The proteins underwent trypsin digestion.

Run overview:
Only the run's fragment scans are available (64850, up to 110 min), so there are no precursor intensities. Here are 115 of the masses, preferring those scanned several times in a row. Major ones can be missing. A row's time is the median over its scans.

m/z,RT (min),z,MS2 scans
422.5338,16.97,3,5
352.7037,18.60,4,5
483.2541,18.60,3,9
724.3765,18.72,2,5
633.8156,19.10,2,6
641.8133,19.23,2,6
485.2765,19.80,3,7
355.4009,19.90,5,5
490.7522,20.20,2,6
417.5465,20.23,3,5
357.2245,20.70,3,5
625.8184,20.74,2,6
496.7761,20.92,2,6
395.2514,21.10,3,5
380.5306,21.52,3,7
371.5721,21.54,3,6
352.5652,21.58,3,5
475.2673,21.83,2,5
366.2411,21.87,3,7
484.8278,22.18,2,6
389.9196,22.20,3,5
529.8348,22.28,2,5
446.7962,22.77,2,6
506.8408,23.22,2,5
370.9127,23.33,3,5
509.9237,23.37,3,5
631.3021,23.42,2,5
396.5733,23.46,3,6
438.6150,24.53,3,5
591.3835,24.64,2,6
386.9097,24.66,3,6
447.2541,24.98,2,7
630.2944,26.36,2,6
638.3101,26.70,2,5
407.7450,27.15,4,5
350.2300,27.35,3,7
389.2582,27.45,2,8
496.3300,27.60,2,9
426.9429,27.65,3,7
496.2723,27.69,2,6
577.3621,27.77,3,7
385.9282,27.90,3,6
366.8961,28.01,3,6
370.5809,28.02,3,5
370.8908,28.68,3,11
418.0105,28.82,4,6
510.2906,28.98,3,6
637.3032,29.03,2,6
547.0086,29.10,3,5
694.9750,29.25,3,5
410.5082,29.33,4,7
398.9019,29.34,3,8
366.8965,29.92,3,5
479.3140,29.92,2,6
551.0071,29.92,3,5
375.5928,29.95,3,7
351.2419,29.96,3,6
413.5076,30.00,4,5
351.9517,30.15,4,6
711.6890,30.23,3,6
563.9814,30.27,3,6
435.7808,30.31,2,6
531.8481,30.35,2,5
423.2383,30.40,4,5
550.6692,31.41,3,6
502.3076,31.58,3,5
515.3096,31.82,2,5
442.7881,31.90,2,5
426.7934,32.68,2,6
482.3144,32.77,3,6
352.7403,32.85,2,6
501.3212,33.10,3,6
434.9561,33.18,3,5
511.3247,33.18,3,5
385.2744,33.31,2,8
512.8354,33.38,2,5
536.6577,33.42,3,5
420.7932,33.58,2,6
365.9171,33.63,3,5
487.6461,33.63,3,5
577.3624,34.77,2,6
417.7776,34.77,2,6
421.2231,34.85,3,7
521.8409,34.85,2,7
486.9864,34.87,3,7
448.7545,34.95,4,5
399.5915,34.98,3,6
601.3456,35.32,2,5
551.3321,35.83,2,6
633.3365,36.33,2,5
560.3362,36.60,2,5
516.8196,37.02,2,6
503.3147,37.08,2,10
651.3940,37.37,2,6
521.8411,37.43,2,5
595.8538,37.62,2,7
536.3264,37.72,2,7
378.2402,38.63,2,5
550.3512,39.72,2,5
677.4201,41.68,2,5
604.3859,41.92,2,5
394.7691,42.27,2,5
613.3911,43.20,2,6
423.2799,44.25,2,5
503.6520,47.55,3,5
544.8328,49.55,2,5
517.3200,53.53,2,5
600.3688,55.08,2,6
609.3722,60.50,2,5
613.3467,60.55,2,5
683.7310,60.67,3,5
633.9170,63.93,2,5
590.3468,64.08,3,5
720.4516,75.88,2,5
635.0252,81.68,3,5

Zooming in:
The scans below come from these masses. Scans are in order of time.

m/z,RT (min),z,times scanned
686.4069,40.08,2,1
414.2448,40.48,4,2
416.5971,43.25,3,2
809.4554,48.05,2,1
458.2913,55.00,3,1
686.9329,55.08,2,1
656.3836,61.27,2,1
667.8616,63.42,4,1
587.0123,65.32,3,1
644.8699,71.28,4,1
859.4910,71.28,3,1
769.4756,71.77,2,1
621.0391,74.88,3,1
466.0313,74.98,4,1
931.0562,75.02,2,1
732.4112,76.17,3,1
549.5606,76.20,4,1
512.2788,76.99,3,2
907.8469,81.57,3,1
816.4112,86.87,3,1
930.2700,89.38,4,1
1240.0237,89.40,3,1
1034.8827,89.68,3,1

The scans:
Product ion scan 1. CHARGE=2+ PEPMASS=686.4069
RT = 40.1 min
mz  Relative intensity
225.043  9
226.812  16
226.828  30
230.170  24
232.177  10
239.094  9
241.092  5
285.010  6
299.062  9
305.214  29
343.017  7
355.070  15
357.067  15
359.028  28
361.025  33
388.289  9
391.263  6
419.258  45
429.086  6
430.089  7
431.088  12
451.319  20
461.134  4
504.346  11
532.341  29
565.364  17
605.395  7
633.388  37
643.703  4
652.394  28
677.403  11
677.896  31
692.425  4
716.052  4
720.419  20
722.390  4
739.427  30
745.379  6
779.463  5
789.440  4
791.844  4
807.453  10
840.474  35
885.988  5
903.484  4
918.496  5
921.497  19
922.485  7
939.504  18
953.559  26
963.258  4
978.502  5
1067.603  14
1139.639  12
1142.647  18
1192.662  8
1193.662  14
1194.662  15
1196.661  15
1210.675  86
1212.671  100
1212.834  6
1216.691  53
Candidates, best first:
* (tmtpro)-NLTSSNK(tmtpro) [99%]
Annotated peaks: cleaved tag 305.214, a1 391.263, b1 419.258, y1 451.319, a2 504.346, b2 532.341, y2 565.364, a3 605.395, b3 633.388, y3 652.394, parent-H2O++ 677.403, parent-NH3++ 677.896, a4 692.425, b4 720.419, y4 739.427, a5 779.463, b5-H2O 789.440, b5 807.453, y5 840.474, b6-H2O 903.484, b6 921.497, y6 953.559

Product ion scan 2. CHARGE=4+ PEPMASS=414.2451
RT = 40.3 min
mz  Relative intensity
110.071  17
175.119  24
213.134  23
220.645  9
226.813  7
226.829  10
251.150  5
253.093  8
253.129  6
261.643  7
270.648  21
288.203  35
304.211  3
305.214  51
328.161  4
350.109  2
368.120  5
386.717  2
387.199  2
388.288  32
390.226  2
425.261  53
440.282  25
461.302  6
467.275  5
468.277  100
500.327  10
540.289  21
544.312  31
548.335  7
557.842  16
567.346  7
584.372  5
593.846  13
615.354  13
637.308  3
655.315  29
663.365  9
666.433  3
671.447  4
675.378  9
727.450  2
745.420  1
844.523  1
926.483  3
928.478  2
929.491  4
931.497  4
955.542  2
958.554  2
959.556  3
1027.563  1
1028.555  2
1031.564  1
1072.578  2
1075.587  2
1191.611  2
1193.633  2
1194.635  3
Candidates, best first:
* (tmtpro)-YVK(tmtpro)DDHLR [99%]
Annotated peaks: Imm-H 110.071, y1 175.119, y3++ 213.134, internal HL 251.150, internal DH 253.093, y4-H2O++ 261.643, y4++ 270.648, y2 288.203, cleaved tag 305.214, y5++ 328.161, internal DDH 368.120, y3 425.261, a1 440.282, b1 468.277, b3++ 500.327, y4 540.289, y6++ 544.312, internal K(tmtpro)D 548.335, b4++ 557.842, b2 567.346, y7++ 593.846, b5++ 615.354, y5-H2O 637.308, y5 655.315, internal K(tmtpro)DD 663.365

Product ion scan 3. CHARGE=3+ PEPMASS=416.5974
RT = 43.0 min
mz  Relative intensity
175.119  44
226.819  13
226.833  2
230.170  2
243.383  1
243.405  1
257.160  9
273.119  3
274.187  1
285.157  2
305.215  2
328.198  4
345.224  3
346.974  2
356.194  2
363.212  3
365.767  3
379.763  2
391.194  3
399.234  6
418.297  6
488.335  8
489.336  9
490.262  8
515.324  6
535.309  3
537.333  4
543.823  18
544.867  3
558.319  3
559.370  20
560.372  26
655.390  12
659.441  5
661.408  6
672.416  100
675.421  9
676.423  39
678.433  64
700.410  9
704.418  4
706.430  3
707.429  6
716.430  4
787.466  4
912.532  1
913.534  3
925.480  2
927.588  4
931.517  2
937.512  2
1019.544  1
Candidates, best first:
* (tmtpro)-RALIVTDR [75%]
* anything else [25%]
Annotated peaks: y1 175.119, y2-NH3 273.119, cleaved tag 305.215, b4++ 379.763, y3 391.194, y4 490.262, b2-NH3 515.324, b7++ 537.333, y6 716.430, y7 787.466

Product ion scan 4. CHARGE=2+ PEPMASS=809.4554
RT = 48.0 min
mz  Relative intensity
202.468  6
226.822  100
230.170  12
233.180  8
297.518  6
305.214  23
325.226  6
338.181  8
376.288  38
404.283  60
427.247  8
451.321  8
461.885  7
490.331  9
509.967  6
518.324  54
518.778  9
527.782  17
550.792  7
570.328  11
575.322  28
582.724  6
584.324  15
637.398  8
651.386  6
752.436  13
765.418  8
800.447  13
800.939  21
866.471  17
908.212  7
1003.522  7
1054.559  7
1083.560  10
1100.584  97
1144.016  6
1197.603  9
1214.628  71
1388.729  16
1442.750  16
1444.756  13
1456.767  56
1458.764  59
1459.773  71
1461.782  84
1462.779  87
Candidates, best first:
* (tmtpro)-VNPHTNSLIYR [99%]
Annotated peaks: cleaved tag 305.214, y2 338.181, a1 376.288, b1 404.283, b5++ 427.247, a2 490.331, b2 518.324, b7-H2O++ 518.778, b7++ 527.782, y9++ 550.792, b8-H2O++ 575.322, b8++ 584.324, y5 651.386, b4 752.436, y6 765.418, parent-H2O++ 800.447, parent-NH3++ 800.939, y7 866.471, y8 1003.522, b7 1054.559, y9-NH3 1083.560, y9 1100.584, y10-NH3 1197.603, y10 1214.628

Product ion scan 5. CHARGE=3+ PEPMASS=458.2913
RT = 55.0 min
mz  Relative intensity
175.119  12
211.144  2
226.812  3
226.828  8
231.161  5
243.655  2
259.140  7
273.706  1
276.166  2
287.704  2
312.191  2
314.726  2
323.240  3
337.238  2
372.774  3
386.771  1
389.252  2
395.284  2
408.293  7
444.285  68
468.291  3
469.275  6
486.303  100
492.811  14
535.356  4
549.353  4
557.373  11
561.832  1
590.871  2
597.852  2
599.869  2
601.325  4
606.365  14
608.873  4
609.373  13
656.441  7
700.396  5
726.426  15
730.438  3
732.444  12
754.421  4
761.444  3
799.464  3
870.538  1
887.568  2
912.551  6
Candidates, best first:
* (tmtpro)-RLVVDPITR [99%]
Annotated peaks: y1 175.119, internal PI 211.144, b1++ 231.161, y4++ 243.655, y2-NH3 259.140, y2 276.166, b2++ 287.704, internal PIT 312.191, b3++ 337.238, b4++ 386.771, y3 389.252, b5++ 444.285, y4-H2O 468.291, y4-NH3 469.275, y4 486.303, b6++ 492.811, b7++ 549.353, b2-NH3 557.373, b8-H2O++ 590.871, b8++ 599.869, y5 601.325, b3-NH3 656.441, y6 700.396, y7 799.464, b5-NH3 870.538, b5 887.568, y8 912.551

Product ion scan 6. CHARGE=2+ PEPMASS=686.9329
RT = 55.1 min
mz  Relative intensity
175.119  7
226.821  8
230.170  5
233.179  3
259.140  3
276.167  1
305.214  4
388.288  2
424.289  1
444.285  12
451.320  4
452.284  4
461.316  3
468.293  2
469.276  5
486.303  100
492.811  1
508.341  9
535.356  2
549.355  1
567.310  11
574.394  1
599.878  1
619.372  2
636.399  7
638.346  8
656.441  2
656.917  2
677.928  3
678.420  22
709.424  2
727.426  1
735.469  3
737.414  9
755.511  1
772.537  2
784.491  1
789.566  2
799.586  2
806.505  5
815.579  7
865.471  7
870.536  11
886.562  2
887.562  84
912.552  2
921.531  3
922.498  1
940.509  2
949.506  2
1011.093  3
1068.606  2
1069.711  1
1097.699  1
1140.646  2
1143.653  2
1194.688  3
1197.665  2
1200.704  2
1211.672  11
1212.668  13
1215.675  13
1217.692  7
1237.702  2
The same neutral mass as scan 5, in a different charge state and at about the same time. Recurring here: that scan's b5++, b6++, b7++, b8++, y1, y2, y4 and y8.
Candidates, best first:
* (tmtpro)-RLVVDPITR [99%]
Annotated peaks: y1 175.119, y2-NH3 259.140, y2 276.167, cleaved tag 305.214, b5++ 444.285, b1 461.316, y4-H2O 468.293, y4-NH3 469.276, y4 486.303, b6++ 492.811, b7++ 549.355, b2 574.394, b8++ 599.878, b3-NH3 656.441, parent-H2O++ 677.928, parent-NH3++ 678.420, b4-NH3 755.511, b4 772.537, b5-NH3 870.536, b5 887.562, y8 912.552, a7 1069.711, b7 1097.699
Probably mixed in: (tmtpro)-FDAVQGK(tmtpro), 2+, precursor 686.91. Ions: y1 451.320, y2 508.341, b2 567.310, y3 636.399, b3 638.346, y4 735.469, b4 737.414, y5 806.505, b5 865.471, y6 921.531, b6 922.498

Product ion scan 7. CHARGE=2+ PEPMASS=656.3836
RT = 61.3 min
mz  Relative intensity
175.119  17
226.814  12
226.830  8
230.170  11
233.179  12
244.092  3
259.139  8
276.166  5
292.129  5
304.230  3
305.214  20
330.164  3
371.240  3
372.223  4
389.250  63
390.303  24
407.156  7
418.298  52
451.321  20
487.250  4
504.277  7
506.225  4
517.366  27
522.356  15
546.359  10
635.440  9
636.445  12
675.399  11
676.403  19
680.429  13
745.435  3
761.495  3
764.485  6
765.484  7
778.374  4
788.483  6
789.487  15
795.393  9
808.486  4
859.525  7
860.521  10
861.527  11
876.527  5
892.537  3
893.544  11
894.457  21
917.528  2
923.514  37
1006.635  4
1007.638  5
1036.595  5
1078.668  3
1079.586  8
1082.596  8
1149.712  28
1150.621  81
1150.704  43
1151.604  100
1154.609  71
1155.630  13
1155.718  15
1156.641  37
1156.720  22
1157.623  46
Candidates, best first:
* (tmtpro)-IVYQDLTR [99%]
Annotated peaks: y1 175.119, y2-NH3 259.139, y2 276.166, cleaved tag 305.214, internal DLT 330.164, y3-H2O 371.240, y3-NH3 372.223, y3 389.250, a1 390.303, internal YQD 407.156, b1 418.298, y4-NH3 487.250, y4 504.277, internal VYQD 506.225, b2 517.366, b3 680.429, y6-NH3 778.374, y6 795.393, b4 808.486, b5 923.514, b6 1036.595

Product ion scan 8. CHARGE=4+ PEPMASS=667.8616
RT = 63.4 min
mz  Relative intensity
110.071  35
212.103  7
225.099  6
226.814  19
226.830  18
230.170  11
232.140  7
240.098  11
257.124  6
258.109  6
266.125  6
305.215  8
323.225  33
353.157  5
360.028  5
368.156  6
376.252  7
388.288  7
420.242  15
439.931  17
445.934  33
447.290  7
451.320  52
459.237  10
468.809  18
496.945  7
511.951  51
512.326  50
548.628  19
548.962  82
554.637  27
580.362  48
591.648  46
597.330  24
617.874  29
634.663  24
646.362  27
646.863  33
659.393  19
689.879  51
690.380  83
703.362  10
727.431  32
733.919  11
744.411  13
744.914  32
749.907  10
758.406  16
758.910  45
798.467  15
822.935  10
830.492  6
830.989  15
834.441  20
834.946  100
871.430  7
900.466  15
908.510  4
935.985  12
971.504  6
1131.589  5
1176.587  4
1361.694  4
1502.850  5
Candidates, best first:
* (tmtpro)-AK(tmtpro)QSPNTMSDMAAFEK(tmtpro) [99%]
Annotated peaks: cleaved tag 305.215, b1 376.252, y1 451.320, b3++ 468.809, b4++ 512.326, y2 580.362, b6++ 617.874, b7-H2O++ 659.393, y3 727.431, b8++ 733.919, y4 798.467, b10++ 834.946, b11++ 900.466, b12++ 935.985, b13++ 971.504

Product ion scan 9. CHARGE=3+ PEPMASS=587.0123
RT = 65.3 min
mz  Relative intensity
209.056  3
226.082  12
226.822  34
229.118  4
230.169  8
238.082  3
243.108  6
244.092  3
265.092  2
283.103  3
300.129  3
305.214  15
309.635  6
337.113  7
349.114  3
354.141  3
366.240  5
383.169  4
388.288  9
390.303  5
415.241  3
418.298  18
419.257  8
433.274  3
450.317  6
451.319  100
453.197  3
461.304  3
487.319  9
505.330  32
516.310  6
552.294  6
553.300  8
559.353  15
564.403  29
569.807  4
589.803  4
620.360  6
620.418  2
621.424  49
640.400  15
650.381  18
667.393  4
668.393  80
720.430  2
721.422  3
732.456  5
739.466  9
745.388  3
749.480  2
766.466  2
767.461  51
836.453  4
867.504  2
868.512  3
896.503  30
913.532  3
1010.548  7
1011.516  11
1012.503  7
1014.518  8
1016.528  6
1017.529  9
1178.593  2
Candidates, best first:
* (tmtpro)-LSYVENQGLK(tmtpro) [99%]
Annotated peaks: internal EN-H2O 226.082, internal VE 229.118, internal NQ 243.108, internal EN 244.092, internal NQG 300.129, cleaved tag 305.214, a1 390.303, b1 418.298, y1 451.319, b2-H2O 487.319, b2 505.330, y2 564.403, y3 621.424, a3 640.400, b3-H2O 650.381, b3 668.393, y4-NH3 732.456, a4 739.466, y4 749.480, b4 767.461, a5 868.512, b5 896.503, b6 1010.548, b8-NH3 1178.593

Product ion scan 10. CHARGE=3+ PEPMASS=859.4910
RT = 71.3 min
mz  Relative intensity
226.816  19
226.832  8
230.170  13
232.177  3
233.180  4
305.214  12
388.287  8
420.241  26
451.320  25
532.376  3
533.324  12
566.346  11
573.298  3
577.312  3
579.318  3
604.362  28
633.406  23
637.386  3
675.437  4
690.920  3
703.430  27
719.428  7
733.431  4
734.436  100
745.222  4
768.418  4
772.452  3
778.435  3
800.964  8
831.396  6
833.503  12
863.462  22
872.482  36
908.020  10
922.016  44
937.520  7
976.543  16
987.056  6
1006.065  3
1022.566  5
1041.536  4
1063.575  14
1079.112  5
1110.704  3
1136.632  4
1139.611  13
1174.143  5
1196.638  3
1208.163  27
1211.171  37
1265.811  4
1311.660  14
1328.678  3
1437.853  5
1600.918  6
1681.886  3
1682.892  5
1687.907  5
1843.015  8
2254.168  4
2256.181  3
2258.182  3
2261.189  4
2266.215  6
Candidates, best first:
* (tmtpro)-DLAVC(cam)IYGDK(tmtpro)VPADK(tmtpro) [99%]
Annotated peaks: cleaved tag 305.214, b1 420.241, y1 451.320, internal K(tmtpro)V 532.376, b2 533.324, y2 566.346, b3 604.362, y6++ 633.406, y3 637.386, a4 675.437, y7++ 690.920, b4 703.430, y8++ 719.428, y4 734.436, internal YGDK(tmtpro) 768.418, y9++ 800.964, y5 833.503, b5 863.462, b10++ 872.482, b11++ 922.016, y11++ 937.520, b6 976.543, y12++ 987.056, b13++ 1006.065, y13++ 1022.566, b14++ 1063.575, y14++ 1079.112, b7 1139.611, b8 1196.638, y6 1265.811, b9 1311.660, y8 1437.853, y9 1600.918, b11 1843.015

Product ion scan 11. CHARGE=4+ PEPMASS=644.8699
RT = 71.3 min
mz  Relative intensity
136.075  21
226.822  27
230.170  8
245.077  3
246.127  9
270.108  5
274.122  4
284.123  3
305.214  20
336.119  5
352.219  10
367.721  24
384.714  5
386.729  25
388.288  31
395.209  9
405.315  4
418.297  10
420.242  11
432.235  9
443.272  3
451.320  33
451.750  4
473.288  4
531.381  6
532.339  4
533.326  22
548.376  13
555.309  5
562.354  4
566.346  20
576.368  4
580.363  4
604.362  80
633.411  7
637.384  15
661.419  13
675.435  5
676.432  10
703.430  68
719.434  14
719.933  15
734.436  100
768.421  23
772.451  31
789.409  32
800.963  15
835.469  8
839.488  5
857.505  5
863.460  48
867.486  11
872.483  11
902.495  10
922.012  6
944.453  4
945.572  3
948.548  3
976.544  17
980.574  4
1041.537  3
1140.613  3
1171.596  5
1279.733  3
Same neutral mass as scan 10, at another charge and at about the same time. The peaks in common include scan 10's b11++, y1, y2, y3, y4, y6++, y8++ and y9++.
Candidates, best first:
* (tmtpro)-DLAVC(cam)IYGDK(tmtpro)VPADK(tmtpro) [99%]
Annotated peaks: Imm-Y 136.075, internal C(cam)I-CO 246.127, internal C(cam)I 274.122, internal PAD 284.123, cleaved tag 305.214, internal YGD 336.119, y4++ 367.721, b1 420.242, y1 451.320, b2 533.326, y2 566.346, a3 576.368, b3 604.362, y6++ 633.411, y3 637.384, a4 675.435, b4 703.430, y8++ 719.434, y8++ 13C 719.933, y4 734.436, internal YGDK(tmtpro) 768.421, y9++ 800.963, a5 835.469, y10++ 857.505, b5 863.460, b10++ 872.483, b11++ 922.012, a6 948.548, b6 976.544

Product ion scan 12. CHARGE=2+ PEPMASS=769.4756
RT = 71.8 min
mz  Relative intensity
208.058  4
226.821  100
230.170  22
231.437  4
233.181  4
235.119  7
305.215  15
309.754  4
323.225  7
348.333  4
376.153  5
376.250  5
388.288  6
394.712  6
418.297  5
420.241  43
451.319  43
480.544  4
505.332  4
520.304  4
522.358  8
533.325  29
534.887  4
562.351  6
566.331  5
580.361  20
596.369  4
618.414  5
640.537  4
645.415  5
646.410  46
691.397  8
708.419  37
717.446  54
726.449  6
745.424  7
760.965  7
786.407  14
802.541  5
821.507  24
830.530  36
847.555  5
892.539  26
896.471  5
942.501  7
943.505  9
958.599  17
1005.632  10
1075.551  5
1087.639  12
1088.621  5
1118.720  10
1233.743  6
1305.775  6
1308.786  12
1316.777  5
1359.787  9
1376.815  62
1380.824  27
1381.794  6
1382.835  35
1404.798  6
Candidates, best first:
* (tmtpro)-DLLALQEK(tmtpro) [99%]
Annotated peaks: cleaved tag 305.215, b1 420.241, y1 451.319, a2 505.332, b2 533.325, y2-H2O 562.351, y2 580.361, a3 618.414, b3 646.410, y3-NH3 691.397, y3 708.419, b4 717.446, parent-NH3++ 760.965, y4 821.507, b5 830.530, y5 892.539, b6 958.599, y6 1005.632, b7 1087.639, y7 1118.720

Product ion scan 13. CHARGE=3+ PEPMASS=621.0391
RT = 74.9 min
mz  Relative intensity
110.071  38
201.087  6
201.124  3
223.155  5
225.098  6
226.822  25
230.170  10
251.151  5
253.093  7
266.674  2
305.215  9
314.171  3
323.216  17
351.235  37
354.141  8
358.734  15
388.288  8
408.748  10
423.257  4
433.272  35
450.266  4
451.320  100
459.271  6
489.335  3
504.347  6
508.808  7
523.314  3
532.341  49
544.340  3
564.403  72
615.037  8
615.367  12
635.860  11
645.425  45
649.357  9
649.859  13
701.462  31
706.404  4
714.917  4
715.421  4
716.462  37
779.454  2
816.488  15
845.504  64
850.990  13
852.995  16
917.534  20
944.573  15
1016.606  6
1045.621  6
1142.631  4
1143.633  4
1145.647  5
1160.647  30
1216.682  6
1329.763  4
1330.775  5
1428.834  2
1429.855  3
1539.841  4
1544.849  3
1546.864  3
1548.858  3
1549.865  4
Candidates, best first:
* (tmtpro)-QVLAEVTDHLK(tmtpro) [99%]
Annotated peaks: Imm-H 110.071, internal AE 201.087, internal VT 201.124, internal HL-CO 223.155, internal DH-CO 225.098, internal HL 251.151, internal DH 253.093, cleaved tag 305.215, internal LAE 314.171, y3++ 351.235, internal TDH 354.141, y4++ 408.748, b1 433.272, y5-H2O++ 450.266, y1 451.320, y5++ 459.271, a2 504.347, y6++ 508.808, b2 532.341, y2 564.403, parent-H2O+++ 615.037, parent-NH3+++ 615.367, b3 645.425, b9++ 649.357, b9++ 13C 649.859, y3 701.462, y10-NH3++ 706.404, y10++ 714.917, y10++ 13C 715.421, b4 716.462, y4 816.488, b5 845.504, y5 917.534, b6 944.573, y6 1016.606, b7 1045.621, b8-H2O 1142.631, b8-H2O 13C 1143.633, y7 1145.647, b8 1160.647, y8 1216.682, y9 1329.763, y9 13C 1330.775, y10 1428.834

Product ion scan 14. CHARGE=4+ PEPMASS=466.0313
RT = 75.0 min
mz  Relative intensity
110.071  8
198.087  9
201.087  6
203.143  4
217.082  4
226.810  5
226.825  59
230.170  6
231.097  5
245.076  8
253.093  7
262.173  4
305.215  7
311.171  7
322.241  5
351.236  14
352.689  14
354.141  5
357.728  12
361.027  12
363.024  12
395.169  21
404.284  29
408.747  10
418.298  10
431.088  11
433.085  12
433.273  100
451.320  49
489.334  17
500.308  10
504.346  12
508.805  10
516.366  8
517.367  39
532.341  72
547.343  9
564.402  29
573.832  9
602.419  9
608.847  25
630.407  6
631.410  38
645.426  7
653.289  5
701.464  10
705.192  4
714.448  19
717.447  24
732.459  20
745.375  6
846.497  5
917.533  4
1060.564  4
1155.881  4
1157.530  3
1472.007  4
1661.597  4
The same neutral mass as scan 13, at another charge and at about the same time. Recurring here: that scan's b3, y1, y2, y3, y3++, y4++, y5 and y6++.
Candidates, best first:
* (tmtpro)-QVLAEVTDHLK(tmtpro) [99%]
Annotated peaks: Imm-H 110.071, internal AE 201.087, internal TD 217.082, internal DH 253.093, cleaved tag 305.215, y3++ 351.236, internal TDH 354.141, y4++ 408.747, b1 433.273, y1 451.320, a2 504.346, y6++ 508.805, b2 532.341, y2 564.402, y8++ 608.847, b3 645.426, y3 701.464, y5 917.533

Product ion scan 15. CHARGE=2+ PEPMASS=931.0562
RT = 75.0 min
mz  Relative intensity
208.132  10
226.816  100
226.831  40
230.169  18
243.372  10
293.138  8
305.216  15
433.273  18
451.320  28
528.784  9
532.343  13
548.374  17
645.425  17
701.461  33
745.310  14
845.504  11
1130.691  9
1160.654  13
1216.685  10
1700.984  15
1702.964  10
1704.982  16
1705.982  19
Same neutral mass as scan 14, at another charge and at about the same time. Shared peaks include scan 14's b1, b2, b3, y1 and y3.
Candidates, best first:
* (tmtpro)-QVLAEVTDHLK(tmtpro) [99%]
Annotated peaks: cleaved tag 305.216, b1 433.273, y1 451.320, b2 532.343, b3 645.425, y3 701.461, b5 845.504, b8 1160.654, y8 1216.685

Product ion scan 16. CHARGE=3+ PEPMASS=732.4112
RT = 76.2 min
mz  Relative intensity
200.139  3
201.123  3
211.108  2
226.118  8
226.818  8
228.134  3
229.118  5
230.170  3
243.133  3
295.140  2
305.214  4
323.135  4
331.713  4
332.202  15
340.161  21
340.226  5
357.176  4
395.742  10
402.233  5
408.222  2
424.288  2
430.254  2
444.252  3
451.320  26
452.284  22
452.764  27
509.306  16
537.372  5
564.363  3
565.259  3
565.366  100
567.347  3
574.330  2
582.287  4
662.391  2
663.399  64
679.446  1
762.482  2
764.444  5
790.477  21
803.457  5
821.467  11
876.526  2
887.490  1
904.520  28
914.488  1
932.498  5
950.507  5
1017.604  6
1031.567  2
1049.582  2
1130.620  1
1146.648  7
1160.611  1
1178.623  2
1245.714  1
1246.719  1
Candidates, best first:
* (tmtpro)-FLPQNIEVEGTPDK(tmtpro) [99%]
Annotated peaks: internal NI-CO 200.139, internal EV-CO 201.123, internal EV-H2O 211.108, internal PQ 226.118, internal NI 228.134, internal EV 229.118, internal IE 243.133, cleaved tag 305.214, y3++ 332.202, internal PQN 340.161, internal NIE 357.176, y5-H2O++ 402.233, a1 424.288, y1 451.320, b1 452.284, a2 537.372, b2 565.366, internal PQNIE 582.287, y3 663.399, a4 762.482, y4 764.444, b4 790.477, y5-H2O 803.457, y5 821.467, a5 876.526, b5-NH3 887.490, b5 904.520, y6-H2O 932.498, y6 950.507, b6 1017.604, y7-H2O 1031.567, y7 1049.582, b7 1146.648, y8-H2O 1160.611, y8 1178.623, b8 1245.714, b8 13C 1246.719

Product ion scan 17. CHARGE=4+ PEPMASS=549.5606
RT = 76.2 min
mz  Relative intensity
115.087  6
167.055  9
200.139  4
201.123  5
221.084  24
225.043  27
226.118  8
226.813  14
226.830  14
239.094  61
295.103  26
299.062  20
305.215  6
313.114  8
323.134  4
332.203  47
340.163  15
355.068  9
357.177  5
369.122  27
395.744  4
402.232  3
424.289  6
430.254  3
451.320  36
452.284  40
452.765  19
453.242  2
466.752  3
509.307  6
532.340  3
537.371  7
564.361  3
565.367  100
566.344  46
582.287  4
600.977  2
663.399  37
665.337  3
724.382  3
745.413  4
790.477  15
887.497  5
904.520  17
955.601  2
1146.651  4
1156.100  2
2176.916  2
The same neutral mass as scan 16, at another charge and at about the same time. The peaks in common include that scan's b1, b2, b4, b5, b7, y1, y3 and y3++.
Candidates, best first:
* (tmtpro)-FLPQNIEVEGTPDK(tmtpro) [99%]
Annotated peaks: internal PQ 226.118, cleaved tag 305.215, y3++ 332.203, internal PQN 340.163, internal NIE 357.177, y5-H2O++ 402.232, a1 424.289, y1 451.320, b1 452.284, internal LPQN 453.242, y6-H2O++ 466.752, a2 537.371, b2 565.367, y2 566.344, internal PQNIE 582.287, y3 663.399, b4 790.477, b5-NH3 887.497, b5 904.520, b7 1146.651

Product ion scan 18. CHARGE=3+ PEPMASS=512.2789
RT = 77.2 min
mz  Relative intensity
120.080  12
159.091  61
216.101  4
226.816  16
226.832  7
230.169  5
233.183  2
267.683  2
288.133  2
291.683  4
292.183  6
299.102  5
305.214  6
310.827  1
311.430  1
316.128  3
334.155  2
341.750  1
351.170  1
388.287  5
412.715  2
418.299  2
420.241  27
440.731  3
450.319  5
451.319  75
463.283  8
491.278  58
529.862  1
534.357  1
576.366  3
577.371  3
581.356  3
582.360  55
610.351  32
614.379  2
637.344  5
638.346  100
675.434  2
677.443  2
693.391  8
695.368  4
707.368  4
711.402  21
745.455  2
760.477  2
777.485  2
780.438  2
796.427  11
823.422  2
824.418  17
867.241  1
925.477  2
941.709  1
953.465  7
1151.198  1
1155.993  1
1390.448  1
Candidates, best first:
* (tmtpro)-DAFWEMK(tmtpro) [99%]
Annotated peaks: Imm-F 120.080, Imm-W 159.091, internal WE-CO 288.133, y2++ 291.683, cleaved tag 305.214, internal WE 316.128, internal FW 334.155, b1 420.241, y4-NH3++ 440.731, y1 451.319, a2 463.283, b2 491.278, y2 582.360, a3 610.351, b3 638.346, y3-H2O 693.391, y3 711.402, a4 796.427, b4 824.418, a5 925.477, b5 953.465

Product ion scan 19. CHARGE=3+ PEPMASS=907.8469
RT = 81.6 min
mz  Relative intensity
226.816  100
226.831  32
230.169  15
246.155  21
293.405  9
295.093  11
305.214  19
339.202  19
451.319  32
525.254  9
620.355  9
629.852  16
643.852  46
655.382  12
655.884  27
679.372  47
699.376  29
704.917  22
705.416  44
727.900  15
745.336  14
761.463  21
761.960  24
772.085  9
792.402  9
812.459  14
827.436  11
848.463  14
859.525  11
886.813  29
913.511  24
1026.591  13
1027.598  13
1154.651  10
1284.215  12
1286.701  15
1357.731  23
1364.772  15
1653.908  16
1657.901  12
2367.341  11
Candidates, best first:
* (tmtpro)-LRDVAPNSEAPLQITLPQLDAR [90%]
Annotated peaks: y2 246.155, cleaved tag 305.214, internal PLQ 339.202, b9++ 643.852, b10++ 679.372, y6 699.376, b11++ 727.900, y7 812.459, b13++ 848.463, b5 859.525, y8 913.511, y9 1026.591, y9 13C 1027.598, y10 1154.651, b9 1286.701, b10 1357.731, y12 1364.772

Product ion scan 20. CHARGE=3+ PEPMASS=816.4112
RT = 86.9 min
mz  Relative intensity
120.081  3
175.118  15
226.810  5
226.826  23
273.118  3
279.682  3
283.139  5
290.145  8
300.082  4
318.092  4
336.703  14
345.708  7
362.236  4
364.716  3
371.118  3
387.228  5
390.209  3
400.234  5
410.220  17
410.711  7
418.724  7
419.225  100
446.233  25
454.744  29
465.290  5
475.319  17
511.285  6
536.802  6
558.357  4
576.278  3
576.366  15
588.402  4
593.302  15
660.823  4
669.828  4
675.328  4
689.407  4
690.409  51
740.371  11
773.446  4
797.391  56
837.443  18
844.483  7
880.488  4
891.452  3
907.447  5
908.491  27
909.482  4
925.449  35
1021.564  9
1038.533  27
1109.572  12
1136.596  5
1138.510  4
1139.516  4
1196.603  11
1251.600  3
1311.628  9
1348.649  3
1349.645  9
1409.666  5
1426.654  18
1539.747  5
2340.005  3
Candidates, best first:
* (tmtpro)-GLTNM(ox)ALDDSALQGFFGVDR [99%]
Annotated peaks: Imm-F 120.081, y1 175.118, y2-NH3 273.118, y2 290.145, internal DDS-H2O 300.082, internal DDS 318.092, b1 362.236, y4 446.233, b2 475.319, b3-H2O 558.357, y5-NH3 576.278, b3 576.366, y5 593.302, b4 690.409, y6 740.371, b5-CH4SO 773.446, y7 797.391, b5 837.443, b6-CH4SO 844.483, b6-NH3 891.452, y8-H2O 907.447, y8 925.449, b7 1021.564, y9 1038.533, y10 1109.572, b8 1136.596, y11 1196.603, y12 1311.628, y13 1426.654, y14 1539.747

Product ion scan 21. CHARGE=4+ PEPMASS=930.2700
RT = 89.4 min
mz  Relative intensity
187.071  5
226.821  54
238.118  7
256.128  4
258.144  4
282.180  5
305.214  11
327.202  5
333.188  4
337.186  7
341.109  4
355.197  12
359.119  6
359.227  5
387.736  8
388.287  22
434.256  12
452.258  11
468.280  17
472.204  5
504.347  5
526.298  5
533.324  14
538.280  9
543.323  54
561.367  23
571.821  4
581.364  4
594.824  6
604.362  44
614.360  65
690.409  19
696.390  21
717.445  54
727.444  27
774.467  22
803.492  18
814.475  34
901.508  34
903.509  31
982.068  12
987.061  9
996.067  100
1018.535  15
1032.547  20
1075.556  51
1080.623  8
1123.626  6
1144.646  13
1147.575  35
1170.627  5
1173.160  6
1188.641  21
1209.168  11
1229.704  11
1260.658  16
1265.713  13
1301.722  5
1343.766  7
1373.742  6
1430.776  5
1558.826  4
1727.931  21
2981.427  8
Candidates, best first:
* (tmtpro)-EVALGEN(deam)GIIEGAK(tmtpro)PGTVLIDMSSIAPLASR [99%]
Annotated peaks: internal GE 187.071, internal PGT-H2O 238.118, internal PGT 256.128, internal GTV 258.144, internal IAP 282.180, cleaved tag 305.214, y3 333.188, internal PGTV 355.197, internal GEN(deam)G 359.119, b1 434.256, internal PGTVL 468.280, internal AK(tmtpro) 504.347, y5-NH3 526.298, b2 533.324, y5 543.323, internal GAK(tmtpro) 561.367, internal PGTVLI 581.364, b3 604.362, y6 614.360, internal EGAK(tmtpro) 690.409, b4 717.445, y7 727.444, b5 774.467, y8 814.475, y9 901.508, b6 903.509, b14-H2O++ 987.061, b14++ 996.067, b7 1018.535, y10 1032.547, b8 1075.556, y18++ 1080.623, b17++ 1123.626, y20++ 1144.646, y11 1147.575, b9-H2O 1170.627, b18++ 1173.160, b9 1188.641, y21++ 1209.168, b19++ 1229.704, y12 1260.658, y22++ 1265.713, b10 1301.722, b21++ 1343.766, y13 1373.742, b11 1430.776, b13 1558.826, y17 1727.931

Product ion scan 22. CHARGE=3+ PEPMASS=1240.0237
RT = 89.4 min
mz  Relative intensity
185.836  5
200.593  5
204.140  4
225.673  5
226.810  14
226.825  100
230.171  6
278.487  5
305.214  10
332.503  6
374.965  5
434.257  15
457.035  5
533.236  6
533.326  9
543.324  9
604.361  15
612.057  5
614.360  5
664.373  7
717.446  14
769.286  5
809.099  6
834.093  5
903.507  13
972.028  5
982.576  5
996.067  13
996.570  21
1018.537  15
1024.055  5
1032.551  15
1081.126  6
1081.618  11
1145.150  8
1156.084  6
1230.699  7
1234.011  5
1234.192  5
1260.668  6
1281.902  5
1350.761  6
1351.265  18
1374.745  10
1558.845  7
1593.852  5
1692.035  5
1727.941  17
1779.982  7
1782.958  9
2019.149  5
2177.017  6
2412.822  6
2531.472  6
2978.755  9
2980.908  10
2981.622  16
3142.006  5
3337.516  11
Same neutral mass as scan 21, at another charge and at about the same time. Shared peaks include that scan's b7, b13, b14++, y5, y6, y10, y12 and y17.
Candidates, best first:
* (tmtpro)-EVALGEN(deam)GIIEGAK(tmtpro)PGTVLIDMSSIAPLASR [90%]
Annotated peaks: cleaved tag 305.214, b1 434.257, b2 533.326, y5 543.324, b3 604.361, y6 614.360, b4 717.446, b6 903.507, b14++ 996.067, b14++ 13C 996.570, b7 1018.537, y10 1032.551, parent-H2O+++ 1234.011, y12 1260.668, y24++ 1350.761, y24++ 13C 1351.265, b13 1558.845, y17 1727.941

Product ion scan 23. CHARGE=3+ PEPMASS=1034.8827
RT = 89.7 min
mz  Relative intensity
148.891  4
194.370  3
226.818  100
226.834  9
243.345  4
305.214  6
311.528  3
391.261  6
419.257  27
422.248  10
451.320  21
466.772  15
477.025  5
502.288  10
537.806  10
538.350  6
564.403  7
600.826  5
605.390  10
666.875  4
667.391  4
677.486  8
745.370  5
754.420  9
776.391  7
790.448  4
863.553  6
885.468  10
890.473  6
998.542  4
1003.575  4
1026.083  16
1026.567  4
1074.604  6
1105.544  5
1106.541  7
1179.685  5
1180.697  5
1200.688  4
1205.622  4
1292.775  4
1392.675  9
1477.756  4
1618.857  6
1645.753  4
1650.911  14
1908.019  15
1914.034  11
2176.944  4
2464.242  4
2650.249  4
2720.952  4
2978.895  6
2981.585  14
Candidates, best first:
* (tmtpro)-DGIVTAAAASGIVDGAAC(cam)SLLMSESK(tmtpro) [90%]
Annotated peaks: cleaved tag 305.214, y1 451.320, y2 538.350, y3 667.391, y4 754.420, b5 790.448, y5 885.468, y6 998.542, b8 1003.575, b9 1074.604
Probably mixed in: (tmtpro)-NPMELTDVADLLK(tmtpro), 2+, precursor 1034.09. Ions: y2 564.403, y3 677.486, b4 776.391, y5 863.553, b7 1105.544

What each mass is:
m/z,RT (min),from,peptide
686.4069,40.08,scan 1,(tmtpro)-NLTSSNK(tmtpro)
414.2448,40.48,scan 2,(tmtpro)-YVK(tmtpro)DDHLR
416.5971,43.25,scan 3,(tmtpro)-RALIVTDR (uncertain)
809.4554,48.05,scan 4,(tmtpro)-VNPHTNSLIYR
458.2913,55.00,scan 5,(tmtpro)-RLVVDPITR
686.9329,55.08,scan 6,(tmtpro)-RLVVDPITR
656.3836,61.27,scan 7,(tmtpro)-IVYQDLTR
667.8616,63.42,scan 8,(tmtpro)-AK(tmtpro)QSPNTMSDMAAFEK(tmtpro)
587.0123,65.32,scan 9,(tmtpro)-LSYVENQGLK(tmtpro)
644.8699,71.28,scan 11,(tmtpro)-DLAVC(cam)IYGDK(tmtpro)VPADK(tmtpro)
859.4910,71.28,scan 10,(tmtpro)-DLAVC(cam)IYGDK(tmtpro)VPADK(tmtpro)
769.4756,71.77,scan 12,(tmtpro)-DLLALQEK(tmtpro)
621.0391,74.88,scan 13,(tmtpro)-QVLAEVTDHLK(tmtpro)
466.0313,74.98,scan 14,(tmtpro)-QVLAEVTDHLK(tmtpro)
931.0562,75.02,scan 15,(tmtpro)-QVLAEVTDHLK(tmtpro)
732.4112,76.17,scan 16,(tmtpro)-FLPQNIEVEGTPDK(tmtpro)
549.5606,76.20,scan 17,(tmtpro)-FLPQNIEVEGTPDK(tmtpro)
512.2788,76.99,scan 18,(tmtpro)-DAFWEMK(tmtpro)
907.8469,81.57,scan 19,(tmtpro)-LRDVAPNSEAPLQITLPQLDAR
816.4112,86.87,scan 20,(tmtpro)-GLTNM(ox)ALDDSALQGFFGVDR
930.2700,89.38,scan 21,(tmtpro)-EVALGEN(deam)GIIEGAK(tmtpro)PGTVLIDMSSIAPLASR
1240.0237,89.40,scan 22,(tmtpro)-EVALGEN(deam)GIIEGAK(tmtpro)PGTVLIDMSSIAPLASR
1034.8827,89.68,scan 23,(tmtpro)-DGIVTAAAASGIVDGAAC(cam)SLLMSESK(tmtpro)